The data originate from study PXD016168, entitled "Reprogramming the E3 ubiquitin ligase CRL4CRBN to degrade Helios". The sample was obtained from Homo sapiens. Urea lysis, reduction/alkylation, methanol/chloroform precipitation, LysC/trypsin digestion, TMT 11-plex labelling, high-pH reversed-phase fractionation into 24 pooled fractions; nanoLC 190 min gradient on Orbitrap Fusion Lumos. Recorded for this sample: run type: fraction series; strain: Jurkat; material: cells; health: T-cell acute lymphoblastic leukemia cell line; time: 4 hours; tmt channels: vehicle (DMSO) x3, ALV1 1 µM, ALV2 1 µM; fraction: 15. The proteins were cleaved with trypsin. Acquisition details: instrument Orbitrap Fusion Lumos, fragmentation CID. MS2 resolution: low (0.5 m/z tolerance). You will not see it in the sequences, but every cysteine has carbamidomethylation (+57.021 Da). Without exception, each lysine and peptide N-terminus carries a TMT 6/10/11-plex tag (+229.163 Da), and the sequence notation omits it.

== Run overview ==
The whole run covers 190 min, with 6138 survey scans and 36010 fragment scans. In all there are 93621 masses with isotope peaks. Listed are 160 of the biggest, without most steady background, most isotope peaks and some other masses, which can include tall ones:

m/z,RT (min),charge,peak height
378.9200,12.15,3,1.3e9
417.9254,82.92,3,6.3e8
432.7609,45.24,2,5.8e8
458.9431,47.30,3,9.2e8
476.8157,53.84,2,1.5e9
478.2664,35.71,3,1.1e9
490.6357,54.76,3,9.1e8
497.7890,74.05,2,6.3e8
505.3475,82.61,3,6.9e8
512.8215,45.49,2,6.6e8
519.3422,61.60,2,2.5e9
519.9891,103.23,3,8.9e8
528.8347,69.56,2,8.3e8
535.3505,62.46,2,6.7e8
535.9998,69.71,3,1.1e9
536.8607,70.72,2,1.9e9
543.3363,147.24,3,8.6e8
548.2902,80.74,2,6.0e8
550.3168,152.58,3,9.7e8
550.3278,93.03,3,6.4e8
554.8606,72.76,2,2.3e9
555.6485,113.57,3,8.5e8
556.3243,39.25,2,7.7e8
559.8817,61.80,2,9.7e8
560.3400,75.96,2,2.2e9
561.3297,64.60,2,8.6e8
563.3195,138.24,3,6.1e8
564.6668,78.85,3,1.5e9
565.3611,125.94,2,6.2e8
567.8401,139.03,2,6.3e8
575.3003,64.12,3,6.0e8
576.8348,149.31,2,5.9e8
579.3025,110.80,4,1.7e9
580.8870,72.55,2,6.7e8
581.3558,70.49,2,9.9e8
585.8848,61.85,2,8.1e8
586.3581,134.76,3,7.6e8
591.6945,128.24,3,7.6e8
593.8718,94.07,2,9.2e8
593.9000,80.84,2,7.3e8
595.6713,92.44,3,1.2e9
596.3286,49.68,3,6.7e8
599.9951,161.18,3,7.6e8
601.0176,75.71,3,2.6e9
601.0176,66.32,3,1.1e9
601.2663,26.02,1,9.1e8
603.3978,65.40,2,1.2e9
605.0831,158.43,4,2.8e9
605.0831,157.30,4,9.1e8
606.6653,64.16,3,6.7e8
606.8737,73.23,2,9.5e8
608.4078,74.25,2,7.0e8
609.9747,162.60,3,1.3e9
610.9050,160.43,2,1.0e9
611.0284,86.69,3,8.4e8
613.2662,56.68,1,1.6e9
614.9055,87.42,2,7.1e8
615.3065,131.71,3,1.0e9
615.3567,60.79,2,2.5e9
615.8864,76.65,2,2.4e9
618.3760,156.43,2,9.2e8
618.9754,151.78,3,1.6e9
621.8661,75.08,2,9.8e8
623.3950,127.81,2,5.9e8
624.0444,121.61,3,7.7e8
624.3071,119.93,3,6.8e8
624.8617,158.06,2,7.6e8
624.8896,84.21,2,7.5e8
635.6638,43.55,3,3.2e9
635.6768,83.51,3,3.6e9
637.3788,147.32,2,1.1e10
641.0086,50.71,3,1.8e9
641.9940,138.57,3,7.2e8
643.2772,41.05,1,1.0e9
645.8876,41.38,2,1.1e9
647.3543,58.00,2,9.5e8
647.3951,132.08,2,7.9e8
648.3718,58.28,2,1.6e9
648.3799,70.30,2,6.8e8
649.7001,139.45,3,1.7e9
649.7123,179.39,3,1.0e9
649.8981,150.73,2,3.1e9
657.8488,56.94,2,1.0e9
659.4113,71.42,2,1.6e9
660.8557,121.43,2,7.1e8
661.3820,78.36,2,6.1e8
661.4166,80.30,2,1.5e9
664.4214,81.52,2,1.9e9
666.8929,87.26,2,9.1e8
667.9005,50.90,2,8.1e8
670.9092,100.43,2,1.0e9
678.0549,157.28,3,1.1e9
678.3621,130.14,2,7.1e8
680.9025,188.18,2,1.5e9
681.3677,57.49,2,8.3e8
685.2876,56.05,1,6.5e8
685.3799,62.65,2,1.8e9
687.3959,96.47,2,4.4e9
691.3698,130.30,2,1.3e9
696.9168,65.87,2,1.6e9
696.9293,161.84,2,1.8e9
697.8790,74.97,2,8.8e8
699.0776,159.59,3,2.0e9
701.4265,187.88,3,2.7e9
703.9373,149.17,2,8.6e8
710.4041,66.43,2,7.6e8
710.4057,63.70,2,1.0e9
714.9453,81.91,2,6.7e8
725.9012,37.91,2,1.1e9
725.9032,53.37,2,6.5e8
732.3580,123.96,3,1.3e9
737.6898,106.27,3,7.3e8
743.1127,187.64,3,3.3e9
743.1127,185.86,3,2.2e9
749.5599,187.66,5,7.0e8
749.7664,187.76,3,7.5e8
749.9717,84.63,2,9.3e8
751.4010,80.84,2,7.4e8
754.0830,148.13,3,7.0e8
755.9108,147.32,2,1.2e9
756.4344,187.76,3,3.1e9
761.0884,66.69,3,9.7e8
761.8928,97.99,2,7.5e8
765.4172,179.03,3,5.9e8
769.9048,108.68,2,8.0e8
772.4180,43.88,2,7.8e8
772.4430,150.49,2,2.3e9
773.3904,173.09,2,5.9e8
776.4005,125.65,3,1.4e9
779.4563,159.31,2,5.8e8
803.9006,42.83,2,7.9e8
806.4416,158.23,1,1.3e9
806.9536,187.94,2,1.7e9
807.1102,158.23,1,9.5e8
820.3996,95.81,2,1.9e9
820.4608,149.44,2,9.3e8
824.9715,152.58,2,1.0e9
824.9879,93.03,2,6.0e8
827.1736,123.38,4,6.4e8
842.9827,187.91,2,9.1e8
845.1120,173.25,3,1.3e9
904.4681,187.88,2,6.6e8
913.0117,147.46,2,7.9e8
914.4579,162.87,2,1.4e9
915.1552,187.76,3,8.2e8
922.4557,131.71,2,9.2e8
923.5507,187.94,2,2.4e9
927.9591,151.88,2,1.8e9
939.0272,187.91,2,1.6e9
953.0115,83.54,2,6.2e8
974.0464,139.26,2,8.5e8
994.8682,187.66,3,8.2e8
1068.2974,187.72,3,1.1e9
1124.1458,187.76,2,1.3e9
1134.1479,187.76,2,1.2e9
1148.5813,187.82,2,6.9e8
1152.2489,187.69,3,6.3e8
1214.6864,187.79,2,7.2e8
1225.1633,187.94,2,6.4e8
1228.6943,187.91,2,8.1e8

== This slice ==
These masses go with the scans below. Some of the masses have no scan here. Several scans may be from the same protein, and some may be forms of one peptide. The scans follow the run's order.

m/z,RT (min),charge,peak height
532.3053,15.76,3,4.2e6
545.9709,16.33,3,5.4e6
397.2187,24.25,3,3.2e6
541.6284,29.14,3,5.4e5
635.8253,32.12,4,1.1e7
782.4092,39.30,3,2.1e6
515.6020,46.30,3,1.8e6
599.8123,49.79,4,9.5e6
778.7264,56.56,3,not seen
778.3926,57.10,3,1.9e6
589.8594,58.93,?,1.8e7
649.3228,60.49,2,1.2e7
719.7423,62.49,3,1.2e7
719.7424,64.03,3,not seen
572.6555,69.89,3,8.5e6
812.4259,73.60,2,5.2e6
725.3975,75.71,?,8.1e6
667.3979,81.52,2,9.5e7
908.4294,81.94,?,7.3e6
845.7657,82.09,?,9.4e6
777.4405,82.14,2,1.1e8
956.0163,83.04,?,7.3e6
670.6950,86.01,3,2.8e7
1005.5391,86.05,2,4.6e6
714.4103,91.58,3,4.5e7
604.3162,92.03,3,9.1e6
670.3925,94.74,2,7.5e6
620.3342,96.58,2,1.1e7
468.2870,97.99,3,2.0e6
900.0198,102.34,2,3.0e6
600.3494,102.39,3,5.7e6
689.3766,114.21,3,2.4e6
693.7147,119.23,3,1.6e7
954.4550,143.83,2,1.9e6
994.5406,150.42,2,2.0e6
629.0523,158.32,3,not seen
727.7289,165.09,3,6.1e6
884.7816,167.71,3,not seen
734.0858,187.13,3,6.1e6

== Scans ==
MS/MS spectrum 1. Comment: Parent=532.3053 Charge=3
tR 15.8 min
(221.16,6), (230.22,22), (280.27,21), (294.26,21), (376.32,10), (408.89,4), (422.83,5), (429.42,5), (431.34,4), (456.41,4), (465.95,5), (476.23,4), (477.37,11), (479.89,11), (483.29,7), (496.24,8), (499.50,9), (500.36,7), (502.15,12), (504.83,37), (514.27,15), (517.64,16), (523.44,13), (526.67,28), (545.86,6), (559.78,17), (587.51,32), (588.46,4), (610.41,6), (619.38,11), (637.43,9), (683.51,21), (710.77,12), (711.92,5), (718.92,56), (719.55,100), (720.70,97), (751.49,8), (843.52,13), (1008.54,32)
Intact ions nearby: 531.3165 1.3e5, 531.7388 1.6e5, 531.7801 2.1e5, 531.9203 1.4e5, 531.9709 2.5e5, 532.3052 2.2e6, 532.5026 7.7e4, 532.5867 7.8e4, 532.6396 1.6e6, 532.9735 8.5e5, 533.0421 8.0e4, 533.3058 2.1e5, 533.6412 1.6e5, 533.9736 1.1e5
Interpretation: KPCNCTK
Probability: 99%
Protein: Protein lin-54 homolog (LIN54, Q6MZP7)
Peak identities: {"b1^2": 294.26, "y1": 376.32, "b3^2": 422.83, "y5^2": 456.41, "y2": 477.37, "b4^2": 479.89, "y6^2": 504.83, "precursor-H2O^3": 526.67, "b5^2": 559.78, "b1": 587.51, "b1 isotope": 588.46, "b6^2": 610.41, "y3-H2O": 619.38, "y3": 637.43, "y4": 751.49, "y6": 1008.54}

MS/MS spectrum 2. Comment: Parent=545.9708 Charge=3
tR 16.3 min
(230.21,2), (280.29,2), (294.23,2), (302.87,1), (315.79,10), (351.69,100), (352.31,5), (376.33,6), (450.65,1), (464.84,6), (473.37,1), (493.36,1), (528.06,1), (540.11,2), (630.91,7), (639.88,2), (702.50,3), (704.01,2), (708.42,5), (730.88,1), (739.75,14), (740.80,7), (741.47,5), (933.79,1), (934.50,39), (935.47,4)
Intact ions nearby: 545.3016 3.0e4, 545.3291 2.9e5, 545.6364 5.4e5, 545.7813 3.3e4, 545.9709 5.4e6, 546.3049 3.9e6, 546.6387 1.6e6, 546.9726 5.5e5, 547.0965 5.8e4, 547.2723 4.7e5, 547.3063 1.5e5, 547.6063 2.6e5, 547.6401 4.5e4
Interpretation: KDPEGCDK
Probability: 99%
Protein: Nuclear factor NF-kappa-B p105 subunit (NFKB1, P19838)
Peak identities: {"b2^2": 351.69, "y1": 376.33, "b4^2": 464.84, "precursor-H2O^3": 540.11, "b7^2": 630.91, "b2": 702.50, "y4": 708.42, "y6": 934.50, "y6 isotope": 935.47}

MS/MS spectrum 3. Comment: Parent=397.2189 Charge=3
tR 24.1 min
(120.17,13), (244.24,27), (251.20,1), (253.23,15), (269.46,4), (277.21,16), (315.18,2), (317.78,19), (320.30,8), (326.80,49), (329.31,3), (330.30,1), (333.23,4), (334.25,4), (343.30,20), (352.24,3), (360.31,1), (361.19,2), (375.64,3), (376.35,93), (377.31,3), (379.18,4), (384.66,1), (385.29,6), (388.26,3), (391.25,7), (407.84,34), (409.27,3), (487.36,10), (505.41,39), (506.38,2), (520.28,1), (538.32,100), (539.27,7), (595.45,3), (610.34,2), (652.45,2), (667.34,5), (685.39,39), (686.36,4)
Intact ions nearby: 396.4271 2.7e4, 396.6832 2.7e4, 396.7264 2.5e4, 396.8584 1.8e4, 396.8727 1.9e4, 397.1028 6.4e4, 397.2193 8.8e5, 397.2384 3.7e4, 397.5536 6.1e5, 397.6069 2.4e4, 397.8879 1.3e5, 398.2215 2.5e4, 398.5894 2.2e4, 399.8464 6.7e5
Interpretation: no peptide assigned

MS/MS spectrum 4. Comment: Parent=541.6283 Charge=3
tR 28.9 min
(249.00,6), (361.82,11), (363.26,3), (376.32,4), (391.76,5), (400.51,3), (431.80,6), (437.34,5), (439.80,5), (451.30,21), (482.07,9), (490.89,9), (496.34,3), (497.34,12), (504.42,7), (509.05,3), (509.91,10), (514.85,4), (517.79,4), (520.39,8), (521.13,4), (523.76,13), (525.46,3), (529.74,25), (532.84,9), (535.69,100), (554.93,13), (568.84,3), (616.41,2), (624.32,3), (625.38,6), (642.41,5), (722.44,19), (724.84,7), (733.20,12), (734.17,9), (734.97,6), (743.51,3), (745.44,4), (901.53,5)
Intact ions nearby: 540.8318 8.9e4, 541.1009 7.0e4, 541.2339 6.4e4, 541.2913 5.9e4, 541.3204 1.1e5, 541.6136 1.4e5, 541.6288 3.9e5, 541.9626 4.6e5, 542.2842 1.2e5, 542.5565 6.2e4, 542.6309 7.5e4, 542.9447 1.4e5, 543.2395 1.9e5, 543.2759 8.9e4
Interpretation: DPVTTGTPQPPQR
Probability: 99%
Protein: Transcription factor 20 (TCF20, Q9UGU0)
Peak identities: {"y6^2": 361.82, "b6-H2O^2": 391.76, "b7^2": 451.30, "b8-H2O^2": 490.89, "y4": 497.34, "y10-H2O^2": 532.84, "precursor-H2O^3": 535.69, "b9-H2O^2": 554.93, "b4-H2O": 624.32, "y5": 625.38, "b4": 642.41, "y6": 722.44, "b5": 743.51, "b7": 901.53}

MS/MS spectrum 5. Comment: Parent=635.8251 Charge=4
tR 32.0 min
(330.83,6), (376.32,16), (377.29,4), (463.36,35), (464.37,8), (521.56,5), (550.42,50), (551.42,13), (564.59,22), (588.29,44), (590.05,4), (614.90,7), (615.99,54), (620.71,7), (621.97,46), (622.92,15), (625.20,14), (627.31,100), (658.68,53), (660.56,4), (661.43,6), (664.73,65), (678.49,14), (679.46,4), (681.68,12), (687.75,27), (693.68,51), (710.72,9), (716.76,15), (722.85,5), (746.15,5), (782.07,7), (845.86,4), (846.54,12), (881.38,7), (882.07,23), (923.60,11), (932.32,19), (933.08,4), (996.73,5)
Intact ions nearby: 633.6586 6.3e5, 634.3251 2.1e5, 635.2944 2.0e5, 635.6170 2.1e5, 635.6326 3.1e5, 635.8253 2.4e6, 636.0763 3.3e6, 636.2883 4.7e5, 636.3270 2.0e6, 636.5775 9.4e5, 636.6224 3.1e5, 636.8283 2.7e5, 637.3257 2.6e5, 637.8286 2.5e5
Interpretation: YGPPHETDGHGLAEATQSSK
Probability: 99%
Protein: Transcription factor 20 (TCF20, Q9UGU0)
Peak identities: {"y1": 376.32, "y1 isotope": 377.29, "y2": 463.36, "y2 isotope": 464.37, "y3": 550.42, "y3 isotope": 551.42, "b14^3": 564.59, "b15^3": 588.29, "b16^3": 621.97, "b17^3": 664.73, "y4": 678.49, "b18^3": 693.68, "b12^2": 746.15, "b14^2": 845.86, "b15^2": 881.38, "b16^2": 932.32}

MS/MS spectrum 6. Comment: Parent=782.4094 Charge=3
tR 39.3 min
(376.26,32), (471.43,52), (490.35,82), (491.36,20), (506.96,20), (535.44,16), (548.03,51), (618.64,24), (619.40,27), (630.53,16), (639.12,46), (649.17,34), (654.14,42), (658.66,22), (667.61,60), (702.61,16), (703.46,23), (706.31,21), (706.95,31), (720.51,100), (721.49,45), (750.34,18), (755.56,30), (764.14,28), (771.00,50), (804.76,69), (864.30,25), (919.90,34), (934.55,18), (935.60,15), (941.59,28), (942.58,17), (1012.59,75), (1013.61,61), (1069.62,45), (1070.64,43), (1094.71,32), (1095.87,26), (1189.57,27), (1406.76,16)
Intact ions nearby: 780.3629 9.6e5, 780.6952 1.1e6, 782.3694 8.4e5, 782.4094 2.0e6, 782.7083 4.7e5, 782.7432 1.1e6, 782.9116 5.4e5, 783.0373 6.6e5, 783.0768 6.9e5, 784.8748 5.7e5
Interpretation: VGANGQNAAGPSADSVTENK
Probability: 90%
Protein: Roquin-2 (RC3H2, Q9HBD1)
Peak identities: {"y1": 376.26, "y2": 490.35, "y2 isotope": 491.36, "b9^2": 506.96, "b10^2": 535.44, "b12-H2O^2": 618.64, "y3": 619.40, "y10^2": 639.12, "b13-H2O^2": 654.14, "y11^2": 667.61, "y4 or b14^2": 720.51, "b15^2": 764.14, "b17^2": 864.30, "b8": 941.59, "b8 isotope": 942.58, "b9": 1012.59, "b9 isotope": 1013.61, "b10": 1069.62}

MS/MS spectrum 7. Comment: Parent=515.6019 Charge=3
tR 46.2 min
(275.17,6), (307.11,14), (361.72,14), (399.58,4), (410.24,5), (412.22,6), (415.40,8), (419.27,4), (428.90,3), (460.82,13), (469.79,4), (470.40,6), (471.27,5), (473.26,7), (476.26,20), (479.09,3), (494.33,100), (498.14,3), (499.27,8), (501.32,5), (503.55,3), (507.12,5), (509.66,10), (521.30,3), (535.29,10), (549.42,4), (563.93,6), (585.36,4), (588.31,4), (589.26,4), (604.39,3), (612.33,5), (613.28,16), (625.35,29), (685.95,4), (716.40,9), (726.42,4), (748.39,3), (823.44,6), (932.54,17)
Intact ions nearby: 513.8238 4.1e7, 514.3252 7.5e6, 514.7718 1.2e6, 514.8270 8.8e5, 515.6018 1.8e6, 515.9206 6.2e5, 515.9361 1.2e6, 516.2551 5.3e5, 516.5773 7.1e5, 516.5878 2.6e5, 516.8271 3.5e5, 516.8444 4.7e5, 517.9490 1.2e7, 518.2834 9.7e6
Interpretation: MTYPPLHGPM(+15.99)R
Probability: 99%
Protein: Protein PRRC2C (PRRC2C, Q9Y520)
Peak identities: {"y5^2": 307.11, "b4^2": 361.72, "b5^2": 410.24, "y7^2": 412.22, "y3": 419.27, "y8^2": 460.82, "y4": 476.26, "precursor-H2O^3": 509.66, "b7^2": 535.29, "b8^2": 563.93, "b9^2": 612.33, "y5": 613.28, "b3": 625.35, "b10^2": 685.95, "y6": 726.42, "y7": 823.44, "b6": 932.54}

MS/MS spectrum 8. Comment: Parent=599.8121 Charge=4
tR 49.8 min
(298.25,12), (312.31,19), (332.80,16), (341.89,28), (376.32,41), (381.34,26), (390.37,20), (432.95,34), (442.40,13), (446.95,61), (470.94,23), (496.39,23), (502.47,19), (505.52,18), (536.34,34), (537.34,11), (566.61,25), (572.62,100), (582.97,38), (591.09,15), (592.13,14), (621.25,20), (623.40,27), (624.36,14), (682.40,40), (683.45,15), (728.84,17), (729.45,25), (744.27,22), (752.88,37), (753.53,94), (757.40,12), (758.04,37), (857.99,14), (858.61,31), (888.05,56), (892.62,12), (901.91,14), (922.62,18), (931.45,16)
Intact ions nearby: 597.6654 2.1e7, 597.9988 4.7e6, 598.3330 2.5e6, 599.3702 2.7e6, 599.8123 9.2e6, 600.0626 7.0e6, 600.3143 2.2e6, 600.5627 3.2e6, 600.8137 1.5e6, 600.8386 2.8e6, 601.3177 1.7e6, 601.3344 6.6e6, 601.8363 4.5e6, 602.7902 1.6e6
Interpretation: HEVSPLPCHAVGPYSCK
Probability: 99%
Protein: NF-X1-type zinc finger protein NFXL1 (NFXL1, Q6ZNB6)
Peak identities: {"b3^2": 298.25, "y3^2": 312.31, "b4^2": 341.89, "y1": 376.32, "b5^2": 390.37, "y5^2": 442.40, "b6^2": 446.95, "y6^2": 470.94, "b2": 496.39, "y11^3": 502.47, "y2": 536.34, "y2 isotope": 537.34, "y13^3": 572.62, "y3": 623.40, "b4": 682.40, "b4 isotope": 683.45, "b11^2": 728.84, "y11^2": 752.88, "b12^2": 757.40, "y13^2": 857.99, "b6 or y14-H2O^2": 892.62}

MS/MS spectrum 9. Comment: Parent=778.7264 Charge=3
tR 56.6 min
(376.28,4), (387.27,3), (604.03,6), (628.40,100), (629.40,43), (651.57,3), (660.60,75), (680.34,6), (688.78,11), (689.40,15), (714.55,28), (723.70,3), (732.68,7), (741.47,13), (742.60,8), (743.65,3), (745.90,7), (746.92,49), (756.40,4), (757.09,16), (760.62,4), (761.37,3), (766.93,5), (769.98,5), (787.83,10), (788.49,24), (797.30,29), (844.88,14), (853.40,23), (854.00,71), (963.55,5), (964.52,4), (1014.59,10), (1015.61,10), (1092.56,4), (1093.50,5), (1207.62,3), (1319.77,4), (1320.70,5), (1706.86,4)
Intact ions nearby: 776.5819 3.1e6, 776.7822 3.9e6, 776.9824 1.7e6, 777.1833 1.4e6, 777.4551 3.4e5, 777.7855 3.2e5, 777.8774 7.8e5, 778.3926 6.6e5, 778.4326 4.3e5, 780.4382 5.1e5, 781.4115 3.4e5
Interpretation: QTSQM(+15.99)AAENIGSELPPSATR at M+1
Probability: 60%
Not ruled out: QTSQM(+15.99)AAEN(+0.98)IGSELPPSATR (15%); Q(+0.98)TSQM(+15.99)AAENIGSELPPSATR (5%); another sequence or form (20%)
Deamidation and a 13C precursor both add about 1 Da.
Protein: TBC1 domain family member 1 (TBC1D1, Q86TI0)
Peak identities under the best match: {"b9^2": 604.03, "y6": 628.40, "y6 isotope": 629.40, "b10-H2O^2": 651.57, "b10^2": 660.60, "b11^2": 688.78, "b12^2": 732.68, "y7": 741.47, "y7 isotope": 742.60, "y15^2": 757.09, "b13-H2O^2": 787.83, "b13^2": 797.30, "b14-H2O^2 or b14-NH3^2": 844.88, "b14^2 or y8-NH3": 853.40, "b7": 963.55, "b7 isotope": 964.52, "y10": 1014.59, "b8": 1092.56, "b10": 1319.77}

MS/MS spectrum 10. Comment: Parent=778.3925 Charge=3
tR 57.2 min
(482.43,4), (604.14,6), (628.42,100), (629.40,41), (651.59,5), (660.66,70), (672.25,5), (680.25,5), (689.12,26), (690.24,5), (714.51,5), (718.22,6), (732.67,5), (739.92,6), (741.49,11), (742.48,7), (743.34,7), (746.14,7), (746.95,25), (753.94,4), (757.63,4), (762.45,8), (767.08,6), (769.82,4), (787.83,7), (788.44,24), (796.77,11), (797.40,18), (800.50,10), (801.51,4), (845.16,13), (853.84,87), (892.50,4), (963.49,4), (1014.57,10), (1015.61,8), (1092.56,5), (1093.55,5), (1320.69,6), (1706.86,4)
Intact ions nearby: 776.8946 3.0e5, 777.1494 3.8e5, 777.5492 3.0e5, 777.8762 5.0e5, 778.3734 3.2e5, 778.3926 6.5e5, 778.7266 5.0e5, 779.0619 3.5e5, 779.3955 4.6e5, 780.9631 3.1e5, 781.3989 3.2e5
Interpretation: QTSQM(+15.99)AAENIGSELPPSATR
Probability: 90%
Protein: TBC1 domain family member 1 (TBC1D1, Q86TI0)
Peak identities: {"y6": 628.42, "y6 isotope": 629.40, "b10-H2O^2": 651.59, "b10^2": 660.66, "b11^2": 689.12, "b12^2": 732.67, "y7": 741.49, "y7 isotope": 742.48, "b13-H2O^2": 787.83, "b13^2": 796.77, "b14^2": 853.84, "b6": 892.50, "b7": 963.49, "y10": 1014.57, "b8": 1092.56}

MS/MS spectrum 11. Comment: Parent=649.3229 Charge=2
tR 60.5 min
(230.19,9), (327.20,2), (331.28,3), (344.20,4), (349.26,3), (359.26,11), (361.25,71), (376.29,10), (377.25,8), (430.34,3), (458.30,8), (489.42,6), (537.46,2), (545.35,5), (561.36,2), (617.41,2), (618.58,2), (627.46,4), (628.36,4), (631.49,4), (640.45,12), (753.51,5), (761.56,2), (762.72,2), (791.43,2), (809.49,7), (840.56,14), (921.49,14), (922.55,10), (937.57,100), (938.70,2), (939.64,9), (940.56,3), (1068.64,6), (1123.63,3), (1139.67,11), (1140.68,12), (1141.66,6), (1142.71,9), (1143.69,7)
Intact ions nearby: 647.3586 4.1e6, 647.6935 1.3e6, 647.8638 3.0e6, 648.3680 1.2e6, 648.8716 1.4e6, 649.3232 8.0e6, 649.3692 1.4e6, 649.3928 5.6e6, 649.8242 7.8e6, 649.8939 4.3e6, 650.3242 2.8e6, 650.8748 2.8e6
Interpretation: FPSSSSDWR
Probability: 95%
Protein: Protein capicua homolog (CIC, Q96RK0)
Peak identities: {"y2-NH3": 344.20, "a1": 349.26, "y2": 361.25, "y3-H2O": 458.30, "y4-H2O": 545.35, "b3": 561.36, "precursor-H2O^2": 640.45, "y8": 921.49, "y8 isotope": 922.55, "b7": 937.57, "b7 isotope": 938.70, "b8": 1123.63}

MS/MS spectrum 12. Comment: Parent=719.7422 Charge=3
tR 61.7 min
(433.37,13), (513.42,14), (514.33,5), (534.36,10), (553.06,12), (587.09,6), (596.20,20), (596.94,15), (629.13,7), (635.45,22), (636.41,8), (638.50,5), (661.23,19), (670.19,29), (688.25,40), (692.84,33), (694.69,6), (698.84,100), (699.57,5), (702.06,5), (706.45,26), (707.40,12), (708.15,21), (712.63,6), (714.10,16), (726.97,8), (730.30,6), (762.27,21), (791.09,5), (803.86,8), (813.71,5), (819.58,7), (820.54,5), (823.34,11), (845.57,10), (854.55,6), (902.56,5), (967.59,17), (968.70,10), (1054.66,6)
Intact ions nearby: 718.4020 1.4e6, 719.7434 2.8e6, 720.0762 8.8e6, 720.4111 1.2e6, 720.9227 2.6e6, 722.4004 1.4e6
Interpretation: GLIPAGTQHSM(+15.99)IATTGK
Probability: 99%
Protein: Protein PRRC2C (PRRC2C, Q9Y520)
Peak identities: {"y2": 433.37, "b3": 513.42, "b3 isotope": 514.33, "y3": 534.36, "b9^2": 553.06, "y9^2 or b10^2": 596.20, "y4": 635.45, "y4 isotope": 636.41, "b11^2": 670.19, "y5": 706.45, "y5 isotope": 707.40, "precursor-H2O^3": 714.10, "b13^2": 762.27, "y6": 819.58, "y6 isotope": 820.54, "y14^2": 823.34, "b8": 967.59, "b8 isotope": 968.70}

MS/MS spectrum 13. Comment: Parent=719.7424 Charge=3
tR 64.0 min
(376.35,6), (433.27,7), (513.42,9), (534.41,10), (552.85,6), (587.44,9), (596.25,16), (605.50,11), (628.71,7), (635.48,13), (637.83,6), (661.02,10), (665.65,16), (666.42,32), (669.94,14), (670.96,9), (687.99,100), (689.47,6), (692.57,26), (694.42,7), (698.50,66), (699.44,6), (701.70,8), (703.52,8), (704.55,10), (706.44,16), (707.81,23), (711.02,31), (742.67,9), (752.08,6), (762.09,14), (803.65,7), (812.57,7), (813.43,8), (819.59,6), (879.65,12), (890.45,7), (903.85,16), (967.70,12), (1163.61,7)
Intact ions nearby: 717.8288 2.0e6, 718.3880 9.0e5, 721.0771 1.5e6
Same precursor as scan 12, but 2 min later. Shared peaks include that scan's b9^2, b11^2, b13^2, y2, y3, y4, y5 and y6.
Interpretation: GLIPAGTQHSM(+15.99)IATTGK
Probability: 99%
Protein: Protein PRRC2C (PRRC2C, Q9Y520)
Peak identities: {"y1": 376.35, "y2": 433.27, "b3": 513.42, "y3": 534.41, "b9^2": 552.85, "b10^2 or y9^2": 596.25, "y4": 635.48, "b11-H2O^2": 661.02, "b11^2": 669.94, "y5-NH3": 689.47, "y5": 706.44, "b13^2": 762.09, "b14-H2O^2": 803.65, "b14^2": 812.57, "y6": 819.59, "y15^2": 879.65, "b8": 967.70}

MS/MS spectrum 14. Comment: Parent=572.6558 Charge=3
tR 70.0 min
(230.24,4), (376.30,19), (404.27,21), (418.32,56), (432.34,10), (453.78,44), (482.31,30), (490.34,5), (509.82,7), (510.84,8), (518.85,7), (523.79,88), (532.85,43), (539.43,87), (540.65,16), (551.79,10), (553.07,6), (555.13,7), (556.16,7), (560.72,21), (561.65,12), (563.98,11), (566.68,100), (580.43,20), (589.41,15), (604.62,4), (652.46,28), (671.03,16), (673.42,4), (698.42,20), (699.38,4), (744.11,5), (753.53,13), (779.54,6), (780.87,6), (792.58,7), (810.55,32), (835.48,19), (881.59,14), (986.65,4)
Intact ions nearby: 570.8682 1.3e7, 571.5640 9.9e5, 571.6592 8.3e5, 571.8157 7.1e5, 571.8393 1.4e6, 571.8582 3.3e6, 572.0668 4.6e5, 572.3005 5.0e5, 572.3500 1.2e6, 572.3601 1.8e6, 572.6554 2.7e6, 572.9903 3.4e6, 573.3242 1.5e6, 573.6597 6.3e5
Interpretation: FTYGHAGTIYK
Probability: 99%
Protein: Kelch-like protein 36 (KLHL36, Q8N4N3)
Peak identities: {"y1": 376.30, "b5^2": 418.32, "y6-H2O^2": 432.34, "b6^2": 453.78, "b7^2": 482.31, "y7^2": 509.82, "b8-H2O^2": 523.79, "b8^2": 532.85, "y2": 539.43, "precursor-H2O^3": 566.68, "b9-H2O^2": 580.43, "b9^2": 589.41, "y3": 652.46, "b10^2": 671.03, "b4": 698.42, "b4 isotope": 699.38, "y4": 753.53, "y5-H2O": 792.58, "y5": 810.55, "b5": 835.48, "y6": 881.59}

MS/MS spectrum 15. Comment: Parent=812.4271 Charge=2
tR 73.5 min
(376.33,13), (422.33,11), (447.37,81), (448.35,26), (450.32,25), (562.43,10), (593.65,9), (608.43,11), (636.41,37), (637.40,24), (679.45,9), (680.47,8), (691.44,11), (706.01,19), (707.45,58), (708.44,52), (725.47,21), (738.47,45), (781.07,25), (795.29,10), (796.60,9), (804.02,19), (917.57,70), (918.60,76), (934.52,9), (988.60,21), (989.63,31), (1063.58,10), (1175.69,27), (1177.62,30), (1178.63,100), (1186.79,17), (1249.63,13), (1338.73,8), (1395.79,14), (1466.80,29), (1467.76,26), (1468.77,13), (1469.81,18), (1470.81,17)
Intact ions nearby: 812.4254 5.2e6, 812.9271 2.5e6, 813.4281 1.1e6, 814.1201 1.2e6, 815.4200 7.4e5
Interpretation: GYWAPEEDAK
Probability: 99%
Protein: snRNA-activating protein complex subunit 4 (SNAPC4, Q5SXM2)
Peak identities: {"y1": 376.33, "a2": 422.33, "y2": 447.37, "y2 isotope": 448.35, "b2": 450.32, "y3": 562.43, "a3": 608.43, "b3": 636.41, "a4": 679.45, "y4": 691.44, "b4": 707.45, "y6": 917.57, "y7": 988.60, "b8": 1177.62}

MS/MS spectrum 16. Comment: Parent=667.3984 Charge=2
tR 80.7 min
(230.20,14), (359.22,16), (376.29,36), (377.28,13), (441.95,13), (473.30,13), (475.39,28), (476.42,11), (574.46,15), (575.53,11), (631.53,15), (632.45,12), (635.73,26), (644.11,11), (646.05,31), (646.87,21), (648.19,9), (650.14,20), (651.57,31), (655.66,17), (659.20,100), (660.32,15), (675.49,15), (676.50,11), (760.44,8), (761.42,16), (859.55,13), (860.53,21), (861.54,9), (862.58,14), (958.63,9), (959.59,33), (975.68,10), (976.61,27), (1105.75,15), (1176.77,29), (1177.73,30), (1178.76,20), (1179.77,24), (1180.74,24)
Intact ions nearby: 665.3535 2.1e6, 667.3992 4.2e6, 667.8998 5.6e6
Interpretation: ENWTVVK
Probability: 99%
Protein: Chromatin assembly factor 1 subunit B (CHAF1B, Q13112)
Peak identities: {"b1": 359.22, "y1": 376.29, "y1 isotope": 377.28, "b2": 473.30, "y2": 475.39, "y2 isotope": 476.42, "y3": 574.46, "y4": 675.49, "b4": 760.44, "b5": 859.55, "y5": 861.54, "b6": 958.63, "y6": 975.68}

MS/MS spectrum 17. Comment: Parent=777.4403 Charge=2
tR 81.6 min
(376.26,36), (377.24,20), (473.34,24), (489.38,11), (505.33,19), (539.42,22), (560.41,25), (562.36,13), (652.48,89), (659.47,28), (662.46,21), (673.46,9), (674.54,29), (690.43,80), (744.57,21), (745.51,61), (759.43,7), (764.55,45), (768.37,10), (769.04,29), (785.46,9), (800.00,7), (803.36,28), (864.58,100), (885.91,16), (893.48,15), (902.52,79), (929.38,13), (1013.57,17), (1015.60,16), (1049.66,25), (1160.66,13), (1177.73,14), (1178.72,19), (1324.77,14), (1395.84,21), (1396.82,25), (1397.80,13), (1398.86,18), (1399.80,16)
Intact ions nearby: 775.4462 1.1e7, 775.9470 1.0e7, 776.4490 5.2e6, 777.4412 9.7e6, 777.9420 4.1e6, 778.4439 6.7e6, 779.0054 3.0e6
Interpretation: FQGQPDIYK
Probability: 99%
Protein: Paired amphipathic helix protein Sin3a (SIN3A, Q96ST3)
Peak identities: {"y1": 376.26, "b2": 505.33, "y2": 539.42, "b3": 562.36, "y3": 652.48, "a4": 662.46, "b4-NH3": 673.46, "b4": 690.43, "a5": 759.43, "precursor-H2O^2": 768.37, "y5": 864.58, "b6": 902.52, "b7": 1015.60, "y7": 1049.66, "b8-H2O or y8-NH3": 1160.66, "y8": 1177.73, "b8": 1178.72}

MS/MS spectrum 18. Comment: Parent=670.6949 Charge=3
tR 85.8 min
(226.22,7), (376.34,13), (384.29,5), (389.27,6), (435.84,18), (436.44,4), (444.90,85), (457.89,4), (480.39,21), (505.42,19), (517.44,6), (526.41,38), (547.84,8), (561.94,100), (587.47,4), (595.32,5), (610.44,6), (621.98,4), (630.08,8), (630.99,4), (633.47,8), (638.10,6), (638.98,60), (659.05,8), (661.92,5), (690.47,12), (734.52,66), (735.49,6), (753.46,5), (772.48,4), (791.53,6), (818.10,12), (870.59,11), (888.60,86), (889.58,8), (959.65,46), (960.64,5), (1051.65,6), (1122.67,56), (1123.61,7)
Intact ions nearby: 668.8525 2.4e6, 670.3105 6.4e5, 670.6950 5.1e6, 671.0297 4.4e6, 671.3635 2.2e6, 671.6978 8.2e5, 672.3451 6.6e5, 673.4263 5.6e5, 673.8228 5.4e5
Interpretation: NVSGFPQYPTGQEK
Probability: 99%
Protein: Transcription factor 20 (TCF20, Q9UGU0)
Peak identities: {"y1": 376.34, "y6^2": 444.90, "b7^2": 480.39, "y2": 505.42, "y7-H2O^2": 517.44, "y7^2": 526.41, "b8^2": 561.94, "b4": 587.47, "b9^2": 610.44, "y9-H2O^2": 630.08, "y3": 633.47, "y9^2": 638.98, "y4": 690.47, "b5": 734.52, "b5 isotope": 735.49, "b12^2": 753.46, "y5": 791.53, "b13^2": 818.10, "y6-H2O": 870.59, "y6": 888.60, "y6 isotope": 889.58, "b7": 959.65, "b7 isotope": 960.64, "y7": 1051.65, "b8": 1122.67, "b8 isotope": 1123.61}

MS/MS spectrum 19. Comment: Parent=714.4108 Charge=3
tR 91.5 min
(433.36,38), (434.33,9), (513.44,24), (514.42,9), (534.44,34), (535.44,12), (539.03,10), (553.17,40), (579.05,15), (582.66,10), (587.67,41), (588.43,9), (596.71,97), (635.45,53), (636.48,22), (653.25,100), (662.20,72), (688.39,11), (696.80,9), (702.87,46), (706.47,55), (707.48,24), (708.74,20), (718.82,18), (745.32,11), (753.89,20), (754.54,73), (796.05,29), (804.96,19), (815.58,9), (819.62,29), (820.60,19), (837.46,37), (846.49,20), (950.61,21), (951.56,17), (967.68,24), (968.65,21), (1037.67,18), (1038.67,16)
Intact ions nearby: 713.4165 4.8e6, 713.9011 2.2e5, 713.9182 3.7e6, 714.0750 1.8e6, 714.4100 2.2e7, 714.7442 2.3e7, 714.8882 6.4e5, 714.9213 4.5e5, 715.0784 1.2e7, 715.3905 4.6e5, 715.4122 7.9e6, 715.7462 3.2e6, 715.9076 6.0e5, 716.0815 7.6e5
Compared with scan 12, this peptide measures about 15.99 Da lighter. Shared peaks include that scan's b3, b8, b9^2, y2, y3, y4, y5 and y6. Shifted by that mass, divided by the ion's charge: that scan's b11^2 to 662.20, b13^2 to 753.89.
Interpretation: GLIPAGTQHSMIATTGK
Probability: 99%
Protein: Protein PRRC2C (PRRC2C, Q9Y520)
Peak identities: {"y2": 433.36, "y2 isotope": 434.33, "b3": 513.44, "b3 isotope": 514.42, "y3": 534.44, "y3 isotope": 535.44, "b9^2": 553.17, "y9-H2O^2": 579.05, "y9^2 or b10-H2O^2": 587.67, "b10^2": 596.71, "y4": 635.45, "y4 isotope": 636.48, "b11^2": 662.20, "y11^2": 702.87, "y5": 706.47, "y5 isotope": 707.48, "precursor-H2O^3": 708.74, "b13^2": 753.89, "y6": 819.62, "y6 isotope": 820.60, "y7": 950.61, "b8": 967.68, "y8": 1037.67}

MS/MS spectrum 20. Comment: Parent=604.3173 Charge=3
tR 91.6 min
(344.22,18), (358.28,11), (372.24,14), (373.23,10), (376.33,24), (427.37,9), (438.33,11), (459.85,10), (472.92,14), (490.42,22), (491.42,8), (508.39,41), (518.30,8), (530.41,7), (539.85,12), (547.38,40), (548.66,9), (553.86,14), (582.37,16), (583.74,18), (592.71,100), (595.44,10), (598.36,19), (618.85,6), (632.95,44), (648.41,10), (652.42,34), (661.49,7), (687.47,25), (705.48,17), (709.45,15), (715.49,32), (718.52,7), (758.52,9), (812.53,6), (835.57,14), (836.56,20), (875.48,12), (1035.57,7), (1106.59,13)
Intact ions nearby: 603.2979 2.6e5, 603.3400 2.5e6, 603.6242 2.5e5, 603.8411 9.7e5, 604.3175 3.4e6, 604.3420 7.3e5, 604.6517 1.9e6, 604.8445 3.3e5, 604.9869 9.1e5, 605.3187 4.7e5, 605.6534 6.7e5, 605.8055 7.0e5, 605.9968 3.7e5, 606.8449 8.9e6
Interpretation: MALGICCAGTGNK
Probability: 99%
Protein: 26S proteasome non-ATPase regulatory subunit 1 (PSMD1, Q99460)
Peak identities: {"y1-H2O or b5^2": 358.28, "y1": 376.33, "b6^2": 438.33, "y7-H2O^2": 459.85, "y2": 490.42, "y2 isotope": 491.42, "b7^2": 518.30, "y3-NH3": 530.41, "y8-H2O^2": 539.85, "y3": 547.38, "y8^2": 548.66, "b8^2": 553.86, "b9^2": 582.37, "precursor-H2O^3": 598.36, "b10^2": 632.95, "y4": 648.41, "b11-H2O^2": 652.42, "b11^2": 661.49, "y5-H2O or a5": 687.47, "y5": 705.48, "b12-H2O^2": 709.45, "b5": 715.49, "b12^2": 718.52, "y6-H2O": 758.52, "b6": 875.48, "b7": 1035.57, "b8": 1106.59}

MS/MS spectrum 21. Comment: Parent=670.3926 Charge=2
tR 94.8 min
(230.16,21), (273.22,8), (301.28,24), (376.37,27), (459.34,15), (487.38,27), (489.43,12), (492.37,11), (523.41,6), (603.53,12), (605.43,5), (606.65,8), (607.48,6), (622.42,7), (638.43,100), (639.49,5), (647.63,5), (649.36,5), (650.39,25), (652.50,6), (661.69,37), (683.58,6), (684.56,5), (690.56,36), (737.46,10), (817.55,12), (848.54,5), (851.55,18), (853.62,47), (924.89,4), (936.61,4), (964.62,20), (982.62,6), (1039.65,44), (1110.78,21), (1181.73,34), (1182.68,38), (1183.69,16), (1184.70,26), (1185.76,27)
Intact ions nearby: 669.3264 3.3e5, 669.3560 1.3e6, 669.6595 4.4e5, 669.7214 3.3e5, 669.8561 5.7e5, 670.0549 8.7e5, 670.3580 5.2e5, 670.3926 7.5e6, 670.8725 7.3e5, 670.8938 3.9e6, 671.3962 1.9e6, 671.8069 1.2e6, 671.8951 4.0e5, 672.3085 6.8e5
Interpretation: AWYSNIK
Probability: 99%
Protein: TBC1 domain family member 5 (TBC1D5, Q92609)
Peak identities: {"a1": 273.22, "b1": 301.28, "y1": 376.37, "a2": 459.34, "b2": 487.38, "y2": 489.43, "y3": 603.53, "a3": 622.42, "b3": 650.39, "precursor-H2O^2": 661.69, "y4": 690.56, "b4": 737.46, "b5": 851.55, "y5": 853.62, "a6": 936.61, "b6": 964.62, "y6": 1039.65}

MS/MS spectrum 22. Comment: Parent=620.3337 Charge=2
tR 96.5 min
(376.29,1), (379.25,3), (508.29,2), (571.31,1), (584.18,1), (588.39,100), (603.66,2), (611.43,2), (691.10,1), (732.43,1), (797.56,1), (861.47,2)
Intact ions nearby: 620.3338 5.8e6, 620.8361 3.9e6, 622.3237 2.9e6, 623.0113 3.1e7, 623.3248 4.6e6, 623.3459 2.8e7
Interpretation: M(+15.99)ILEEFGR
Probability: 90%
Protein: Protein lin-54 homolog (LIN54, Q6MZP7) (or a close relative)
Peak identities: {"y3": 379.25, "b5": 861.47}

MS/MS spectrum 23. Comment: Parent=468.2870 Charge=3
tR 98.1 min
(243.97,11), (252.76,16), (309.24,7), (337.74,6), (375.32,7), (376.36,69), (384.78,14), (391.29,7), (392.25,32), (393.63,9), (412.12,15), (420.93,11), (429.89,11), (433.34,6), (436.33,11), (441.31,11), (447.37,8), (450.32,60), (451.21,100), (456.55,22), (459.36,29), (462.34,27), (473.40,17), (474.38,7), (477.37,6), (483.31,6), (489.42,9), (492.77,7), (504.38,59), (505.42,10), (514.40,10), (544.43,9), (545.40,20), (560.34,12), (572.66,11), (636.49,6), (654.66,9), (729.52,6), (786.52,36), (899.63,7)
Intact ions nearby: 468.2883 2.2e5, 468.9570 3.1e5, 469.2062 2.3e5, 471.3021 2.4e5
Interpretation: PAFPSGLQK
Probability: 99%
Protein: Protein lin-54 homolog (LIN54, Q6MZP7)
Peak identities: {"y2^2": 252.76, "y3^2": 309.24, "y4^2": 337.74, "y1": 376.36, "b6-H2O^2": 384.78, "b6^2": 393.63, "y6-H2O^2": 420.93, "y6^2": 429.89, "b7-H2O^2": 441.31, "b7^2": 450.32, "precursor-H2O^3": 462.34, "y2": 504.38, "y2 isotope": 505.42, "b8^2": 514.40, "b3": 545.40, "b5": 729.52, "b6": 786.52, "b7": 899.63}

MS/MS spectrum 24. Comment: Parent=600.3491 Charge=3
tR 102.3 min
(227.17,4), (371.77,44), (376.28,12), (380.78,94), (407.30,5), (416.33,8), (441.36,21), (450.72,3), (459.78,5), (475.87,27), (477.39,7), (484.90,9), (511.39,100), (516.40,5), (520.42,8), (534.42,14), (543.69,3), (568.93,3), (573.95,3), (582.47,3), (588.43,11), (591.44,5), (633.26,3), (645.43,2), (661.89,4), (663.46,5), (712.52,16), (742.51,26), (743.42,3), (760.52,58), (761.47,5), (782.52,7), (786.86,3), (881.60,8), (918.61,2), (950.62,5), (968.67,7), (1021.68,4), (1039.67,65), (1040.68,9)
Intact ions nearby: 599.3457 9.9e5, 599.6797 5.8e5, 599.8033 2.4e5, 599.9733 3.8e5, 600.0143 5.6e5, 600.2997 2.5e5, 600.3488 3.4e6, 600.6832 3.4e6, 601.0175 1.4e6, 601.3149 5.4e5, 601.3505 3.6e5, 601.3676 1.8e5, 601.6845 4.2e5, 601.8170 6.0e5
Interpretation: PLLGGDVSAPEGTK
Probability: 99%
Protein: C-Maf-inducing protein (CMIP, Q8IY22)
Peak identities: {"y1": 376.28, "y5^2": 380.78, "y6^2": 416.33, "b7^2": 441.36, "y7^2": 459.78, "b8-H2O^2": 475.87, "y2": 477.39, "b8^2": 484.90, "b9-H2O^2": 511.39, "y3-H2O": 516.40, "b9^2": 520.42, "y3": 534.42, "b10^2": 568.93, "a4": 582.47, "y4-H2O": 645.43, "b12^2": 661.89, "y4": 663.46, "b13^2": 712.52, "y5-H2O": 742.51, "y5-H2O isotope": 743.42, "y5": 760.52, "y5 isotope": 761.47, "b6": 782.52, "b7": 881.60, "y7": 918.61, "b8-H2O": 950.62, "b8": 968.67, "b9-H2O": 1021.68, "b9": 1039.67, "b9 isotope": 1040.68}

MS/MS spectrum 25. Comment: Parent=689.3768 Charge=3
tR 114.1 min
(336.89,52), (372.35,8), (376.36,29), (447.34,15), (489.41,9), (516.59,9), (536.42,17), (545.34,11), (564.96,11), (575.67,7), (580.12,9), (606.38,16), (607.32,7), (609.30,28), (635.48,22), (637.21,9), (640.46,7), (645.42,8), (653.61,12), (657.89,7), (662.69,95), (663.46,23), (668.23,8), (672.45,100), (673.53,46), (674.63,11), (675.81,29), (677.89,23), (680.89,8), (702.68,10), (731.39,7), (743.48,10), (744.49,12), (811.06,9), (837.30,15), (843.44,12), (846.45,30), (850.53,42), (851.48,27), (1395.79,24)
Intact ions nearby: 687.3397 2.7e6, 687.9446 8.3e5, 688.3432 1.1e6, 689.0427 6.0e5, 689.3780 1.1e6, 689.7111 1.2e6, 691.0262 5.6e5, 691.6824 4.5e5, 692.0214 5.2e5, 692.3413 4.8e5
Interpretation: M(+15.99)TQPFPTQFAPQAK
Probability: 99%
Protein: a variant or close relative of Protein PRRC2C (PRRC2C, Q9Y520)
Peak identities: {"y4^2": 336.89, "y5^2": 372.35, "y1": 376.36, "y2": 447.34, "b8-H2O^2": 580.12, "b3": 606.38, "b3 isotope": 607.32, "y9^2": 609.30, "b9-H2O^2": 653.61, "b9^2": 662.69, "y4": 672.45, "y4 isotope": 673.53, "y11^2": 731.39, "y5": 743.48, "b5": 850.53, "b5 isotope": 851.48}

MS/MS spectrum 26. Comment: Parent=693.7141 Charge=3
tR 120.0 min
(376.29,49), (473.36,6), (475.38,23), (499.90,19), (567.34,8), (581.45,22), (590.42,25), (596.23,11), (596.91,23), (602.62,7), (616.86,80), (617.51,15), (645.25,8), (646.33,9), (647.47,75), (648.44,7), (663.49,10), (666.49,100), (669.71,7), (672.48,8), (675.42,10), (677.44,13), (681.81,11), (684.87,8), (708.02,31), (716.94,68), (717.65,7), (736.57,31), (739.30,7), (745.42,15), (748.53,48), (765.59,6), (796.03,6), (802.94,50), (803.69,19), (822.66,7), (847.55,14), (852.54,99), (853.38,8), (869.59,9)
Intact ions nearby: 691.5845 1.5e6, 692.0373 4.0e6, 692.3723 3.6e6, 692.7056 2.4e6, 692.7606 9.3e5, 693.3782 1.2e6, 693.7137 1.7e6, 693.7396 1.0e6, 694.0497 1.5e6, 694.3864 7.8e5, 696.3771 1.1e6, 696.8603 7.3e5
Interpretation: HANALFDYAVTGDVK
Probability: 99%
Protein: Nuclear factor NF-kappa-B p105 subunit (NFKB1, P19838)
Peak identities: {"y1": 376.29, "y2": 475.38, "b7^2": 499.90, "b8^2": 581.45, "y3": 590.42, "b9^2": 616.86, "y4": 647.47, "y4 isotope": 648.44, "y10-H2O^2": 663.49, "b10^2": 666.49, "y10^2": 672.48, "b11-H2O^2": 708.02, "b11^2": 716.94, "b5": 736.57, "b12^2": 745.42, "y5": 748.53, "b13^2": 802.94, "y6": 847.55, "b14^2": 852.54}

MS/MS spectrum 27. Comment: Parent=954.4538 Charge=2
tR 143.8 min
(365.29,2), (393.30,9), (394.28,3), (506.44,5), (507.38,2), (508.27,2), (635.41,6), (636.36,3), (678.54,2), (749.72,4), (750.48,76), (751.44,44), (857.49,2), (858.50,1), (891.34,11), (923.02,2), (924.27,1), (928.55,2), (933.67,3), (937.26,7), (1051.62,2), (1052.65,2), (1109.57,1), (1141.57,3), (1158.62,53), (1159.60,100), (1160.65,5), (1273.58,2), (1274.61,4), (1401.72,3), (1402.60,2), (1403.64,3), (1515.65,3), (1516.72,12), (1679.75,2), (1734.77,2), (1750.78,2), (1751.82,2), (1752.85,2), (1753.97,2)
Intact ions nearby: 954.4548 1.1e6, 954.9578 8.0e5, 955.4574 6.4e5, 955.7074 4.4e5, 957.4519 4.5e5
Interpretation: YIEDPGFGYEDFAR
Probability: 99%
Protein: Sestrin-3 (SESN3, P58005)
Peak identities: {"a1": 365.29, "y3 or b1": 393.30, "b2": 506.44, "b2 isotope": 507.38, "y4": 508.27, "b3": 635.41, "b4": 750.48, "b4 isotope": 751.44, "b7": 1051.62, "y10-NH3": 1141.57, "y10": 1158.62, "y11": 1273.58}

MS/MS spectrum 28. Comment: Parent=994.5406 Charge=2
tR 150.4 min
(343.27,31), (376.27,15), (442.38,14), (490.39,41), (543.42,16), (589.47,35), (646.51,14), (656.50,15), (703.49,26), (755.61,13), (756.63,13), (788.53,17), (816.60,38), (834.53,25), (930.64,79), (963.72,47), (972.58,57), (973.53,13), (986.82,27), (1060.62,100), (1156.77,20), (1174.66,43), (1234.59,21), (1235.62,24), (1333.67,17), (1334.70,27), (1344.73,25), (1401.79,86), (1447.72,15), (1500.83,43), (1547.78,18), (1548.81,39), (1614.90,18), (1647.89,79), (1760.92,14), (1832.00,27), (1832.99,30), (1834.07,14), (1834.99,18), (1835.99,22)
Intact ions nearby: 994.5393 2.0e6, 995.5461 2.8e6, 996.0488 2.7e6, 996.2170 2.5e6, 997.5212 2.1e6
Interpretation: LVTLVNCQLVEEEGR
Probability: 90%
Protein: Roquin-2 (RC3H2, Q9HBD1)
Peak identities: {"b1": 343.27, "b2": 442.38, "y4": 490.39, "b3": 543.42, "b4": 656.50, "b5": 755.61}

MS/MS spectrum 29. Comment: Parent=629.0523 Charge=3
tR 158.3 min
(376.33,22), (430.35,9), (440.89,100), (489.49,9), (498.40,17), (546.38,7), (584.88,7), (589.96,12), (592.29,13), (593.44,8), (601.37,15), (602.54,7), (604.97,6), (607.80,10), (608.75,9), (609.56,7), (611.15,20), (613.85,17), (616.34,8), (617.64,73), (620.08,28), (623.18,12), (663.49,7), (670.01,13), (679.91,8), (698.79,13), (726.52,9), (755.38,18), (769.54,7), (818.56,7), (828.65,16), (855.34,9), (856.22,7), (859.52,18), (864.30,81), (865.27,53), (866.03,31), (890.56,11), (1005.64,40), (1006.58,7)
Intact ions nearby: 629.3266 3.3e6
Interpretation: GFLTLEDFKK
Probability: 70%
Not ruled out: another sequence or form (30%)
Protein: EF-hand calcium-binding domain-containing protein 11 (EFCAB11, Q9BUY7), if the peptide is right
Peak identities: {"y1": 376.33, "y3^2": 440.89, "y4^2": 498.40, "precursor-H2O^3": 623.18, "y7^2": 670.01, "y8^2": 726.52, "b9^2": 755.38, "b6": 890.56, "b7": 1005.64, "b7 isotope": 1006.58}

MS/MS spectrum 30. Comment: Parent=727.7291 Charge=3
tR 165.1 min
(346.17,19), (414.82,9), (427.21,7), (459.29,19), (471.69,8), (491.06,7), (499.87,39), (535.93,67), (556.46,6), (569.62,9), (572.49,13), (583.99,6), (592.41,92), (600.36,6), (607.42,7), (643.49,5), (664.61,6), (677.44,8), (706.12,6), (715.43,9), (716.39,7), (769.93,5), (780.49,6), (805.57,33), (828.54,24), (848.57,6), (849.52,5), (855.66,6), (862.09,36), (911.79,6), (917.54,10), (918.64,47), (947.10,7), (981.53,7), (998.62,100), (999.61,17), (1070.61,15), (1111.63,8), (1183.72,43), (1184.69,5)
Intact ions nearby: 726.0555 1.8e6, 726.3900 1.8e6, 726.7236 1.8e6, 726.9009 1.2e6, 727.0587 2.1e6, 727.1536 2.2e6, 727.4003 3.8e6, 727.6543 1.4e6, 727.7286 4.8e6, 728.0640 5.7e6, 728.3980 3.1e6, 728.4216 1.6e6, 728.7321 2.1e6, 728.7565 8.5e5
Interpretation: EIQDINQLPEEALLGNR
Probability: 99%
Protein: snRNA-activating protein complex subunit 4 (SNAPC4, Q5SXM2)
Peak identities: {"y3": 346.17, "b5^2": 414.82, "y4": 459.29, "y9^2": 499.87, "b7^2": 535.93, "y10^2": 556.46, "y5": 572.49, "b8^2": 592.41, "b3": 600.36, "y6": 643.49, "y12^2": 677.44, "b4": 715.43, "b11^2": 769.93, "b12^2": 805.57, "b5": 828.54, "y15^2": 855.66, "b13^2": 862.09, "b14^2": 918.64, "b15^2": 947.10, "y9-NH3": 981.53, "y9": 998.62, "y9 isotope": 999.61, "b7": 1070.61, "y10": 1111.63, "b8": 1183.72, "b8 isotope": 1184.69}

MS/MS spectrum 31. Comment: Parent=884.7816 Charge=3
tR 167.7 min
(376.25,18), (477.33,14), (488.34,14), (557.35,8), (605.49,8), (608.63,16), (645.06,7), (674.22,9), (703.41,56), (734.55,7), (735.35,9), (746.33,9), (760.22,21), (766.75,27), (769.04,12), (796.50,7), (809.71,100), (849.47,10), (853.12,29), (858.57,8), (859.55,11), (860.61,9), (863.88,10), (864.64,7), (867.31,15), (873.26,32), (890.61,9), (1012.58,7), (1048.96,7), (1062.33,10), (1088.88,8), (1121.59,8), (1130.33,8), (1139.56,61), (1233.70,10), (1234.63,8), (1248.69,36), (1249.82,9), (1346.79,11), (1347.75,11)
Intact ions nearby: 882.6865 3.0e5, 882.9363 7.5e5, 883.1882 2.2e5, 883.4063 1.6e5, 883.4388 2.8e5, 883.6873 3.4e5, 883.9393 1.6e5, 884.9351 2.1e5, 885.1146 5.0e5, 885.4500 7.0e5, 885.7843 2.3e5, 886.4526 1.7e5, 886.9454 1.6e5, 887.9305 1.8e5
Interpretation: CELGAVCTIINAEEEEQTK
Probability: 99%
Protein: Transcription factor 20 (TCF20, Q9UGU0)
Peak identities: {"y1": 376.25, "y2": 477.33, "y3": 605.49, "b9-H2O^2": 608.63, "y9-H2O^2": 645.06, "b10^2": 674.22, "y4": 734.55, "b5": 760.22, "b12^2 or y11^2": 766.75, "b6": 859.55, "b17^2": 1088.88, "y7": 1121.59, "b18-H2O^2": 1130.33, "b9": 1233.70, "b9 isotope": 1234.63, "b10": 1346.79, "b10 isotope": 1347.75}

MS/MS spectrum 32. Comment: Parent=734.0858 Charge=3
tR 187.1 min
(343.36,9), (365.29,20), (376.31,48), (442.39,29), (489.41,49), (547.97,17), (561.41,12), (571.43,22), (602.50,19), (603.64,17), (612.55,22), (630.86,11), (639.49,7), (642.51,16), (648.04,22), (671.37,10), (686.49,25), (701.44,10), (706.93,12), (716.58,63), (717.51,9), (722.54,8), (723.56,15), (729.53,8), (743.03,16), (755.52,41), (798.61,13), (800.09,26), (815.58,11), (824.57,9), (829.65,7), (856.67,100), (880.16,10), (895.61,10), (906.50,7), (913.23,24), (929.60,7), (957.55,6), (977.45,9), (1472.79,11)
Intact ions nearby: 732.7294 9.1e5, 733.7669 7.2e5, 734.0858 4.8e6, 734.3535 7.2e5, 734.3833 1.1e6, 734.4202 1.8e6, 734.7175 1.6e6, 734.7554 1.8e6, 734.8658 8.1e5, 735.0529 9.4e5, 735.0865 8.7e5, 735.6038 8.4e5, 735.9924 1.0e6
Interpretation: no confident match

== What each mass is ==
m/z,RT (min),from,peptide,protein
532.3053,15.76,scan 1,KPCNCTK,LIN54
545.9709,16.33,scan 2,KDPEGCDK,NFKB1
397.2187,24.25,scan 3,unlabelled,-
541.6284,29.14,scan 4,DPVTTGTPQPPQR,TCF20
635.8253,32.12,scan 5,YGPPHETDGHGLAEATQSSK,TCF20
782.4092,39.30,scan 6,VGANGQNAAGPSADSVTENK,RC3H2
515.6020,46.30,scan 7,MTYPPLHGPM(+15.99)R,PRRC2C
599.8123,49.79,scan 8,HEVSPLPCHAVGPYSCK,NFXL1
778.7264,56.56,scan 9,QTSQM(+15.99)AAENIGSELPPSATR at M+1 (uncertain),TBC1D1
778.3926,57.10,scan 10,QTSQM(+15.99)AAENIGSELPPSATR,TBC1D1
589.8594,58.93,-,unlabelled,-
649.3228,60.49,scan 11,FPSSSSDWR,CIC
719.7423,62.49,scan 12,GLIPAGTQHSM(+15.99)IATTGK,PRRC2C
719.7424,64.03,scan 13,GLIPAGTQHSM(+15.99)IATTGK,PRRC2C
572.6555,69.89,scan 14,FTYGHAGTIYK,KLHL36
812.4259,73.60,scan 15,GYWAPEEDAK,SNAPC4
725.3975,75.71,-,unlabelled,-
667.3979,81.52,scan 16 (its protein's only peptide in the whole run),ENWTVVK,CHAF1B (rests on one peptide)
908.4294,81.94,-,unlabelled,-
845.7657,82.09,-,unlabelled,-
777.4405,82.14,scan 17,FQGQPDIYK,SIN3A
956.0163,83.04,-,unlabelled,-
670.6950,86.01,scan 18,NVSGFPQYPTGQEK,TCF20
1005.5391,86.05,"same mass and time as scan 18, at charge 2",NVSGFPQYPTGQEK,TCF20
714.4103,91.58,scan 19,GLIPAGTQHSMIATTGK,PRRC2C
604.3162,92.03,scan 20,MALGICCAGTGNK,PSMD1
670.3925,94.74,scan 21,AWYSNIK,TBC1D5
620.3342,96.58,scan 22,M(+15.99)ILEEFGR,LIN54 (or a close relative)
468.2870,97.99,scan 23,PAFPSGLQK,LIN54
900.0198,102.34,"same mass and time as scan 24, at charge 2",PLLGGDVSAPEGTK,CMIP
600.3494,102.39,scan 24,PLLGGDVSAPEGTK,CMIP
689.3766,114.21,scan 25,M(+15.99)TQPFPTQFAPQAK,a variant or close relative of PRRC2C
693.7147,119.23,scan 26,HANALFDYAVTGDVK,NFKB1
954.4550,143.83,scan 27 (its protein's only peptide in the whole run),YIEDPGFGYEDFAR,SESN3 (rests on one peptide)
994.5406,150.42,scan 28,LVTLVNCQLVEEEGR,RC3H2
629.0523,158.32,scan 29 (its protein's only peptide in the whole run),GFLTLEDFKK (uncertain),"EFCAB11, if the peptide is right (rests on one peptide)"
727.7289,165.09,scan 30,EIQDINQLPEEALLGNR,SNAPC4
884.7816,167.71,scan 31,CELGAVCTIINAEEEEQTK,TCF20
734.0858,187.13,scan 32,unlabelled,-

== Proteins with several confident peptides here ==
- Scans 1, 22 and 23: 3 peptides of Protein lin-54 homolog (LIN54, Q6MZP7). These scans cover residues 93-101, 523-529 and 721-728 of its 749 residues. 1 of the peptides could also come from a close relative.
- Scans 2 and 26: 2 peptides of Nuclear factor NF-kappa-B p105 subunit (NFKB1, P19838). These scans cover residues 441-448 and 512-526 of its 968 residues.
- Scans 4, 5, 18 and 31: 4 peptides of Transcription factor 20 (TCF20, Q9UGU0). These scans cover residues 97-109, 720-733, 1212-1231 and 1641-1659 of its 1960 residues.
- Scans 6 and 28: 2 peptides of Roquin-2 (RC3H2, Q9HBD1). These scans cover residues 134-148 and 527-546 of its 1191 residues.
- Scans 7, 12, 13, 19 and 25: 3 peptides of Protein PRRC2C (PRRC2C, Q9Y520) or of its close relatives.
- Scans 15 and 30: 2 peptides of snRNA-activating protein complex subunit 4 (SNAPC4, Q5SXM2). These scans cover residues 241-257 and 402-411 of its 1469 residues.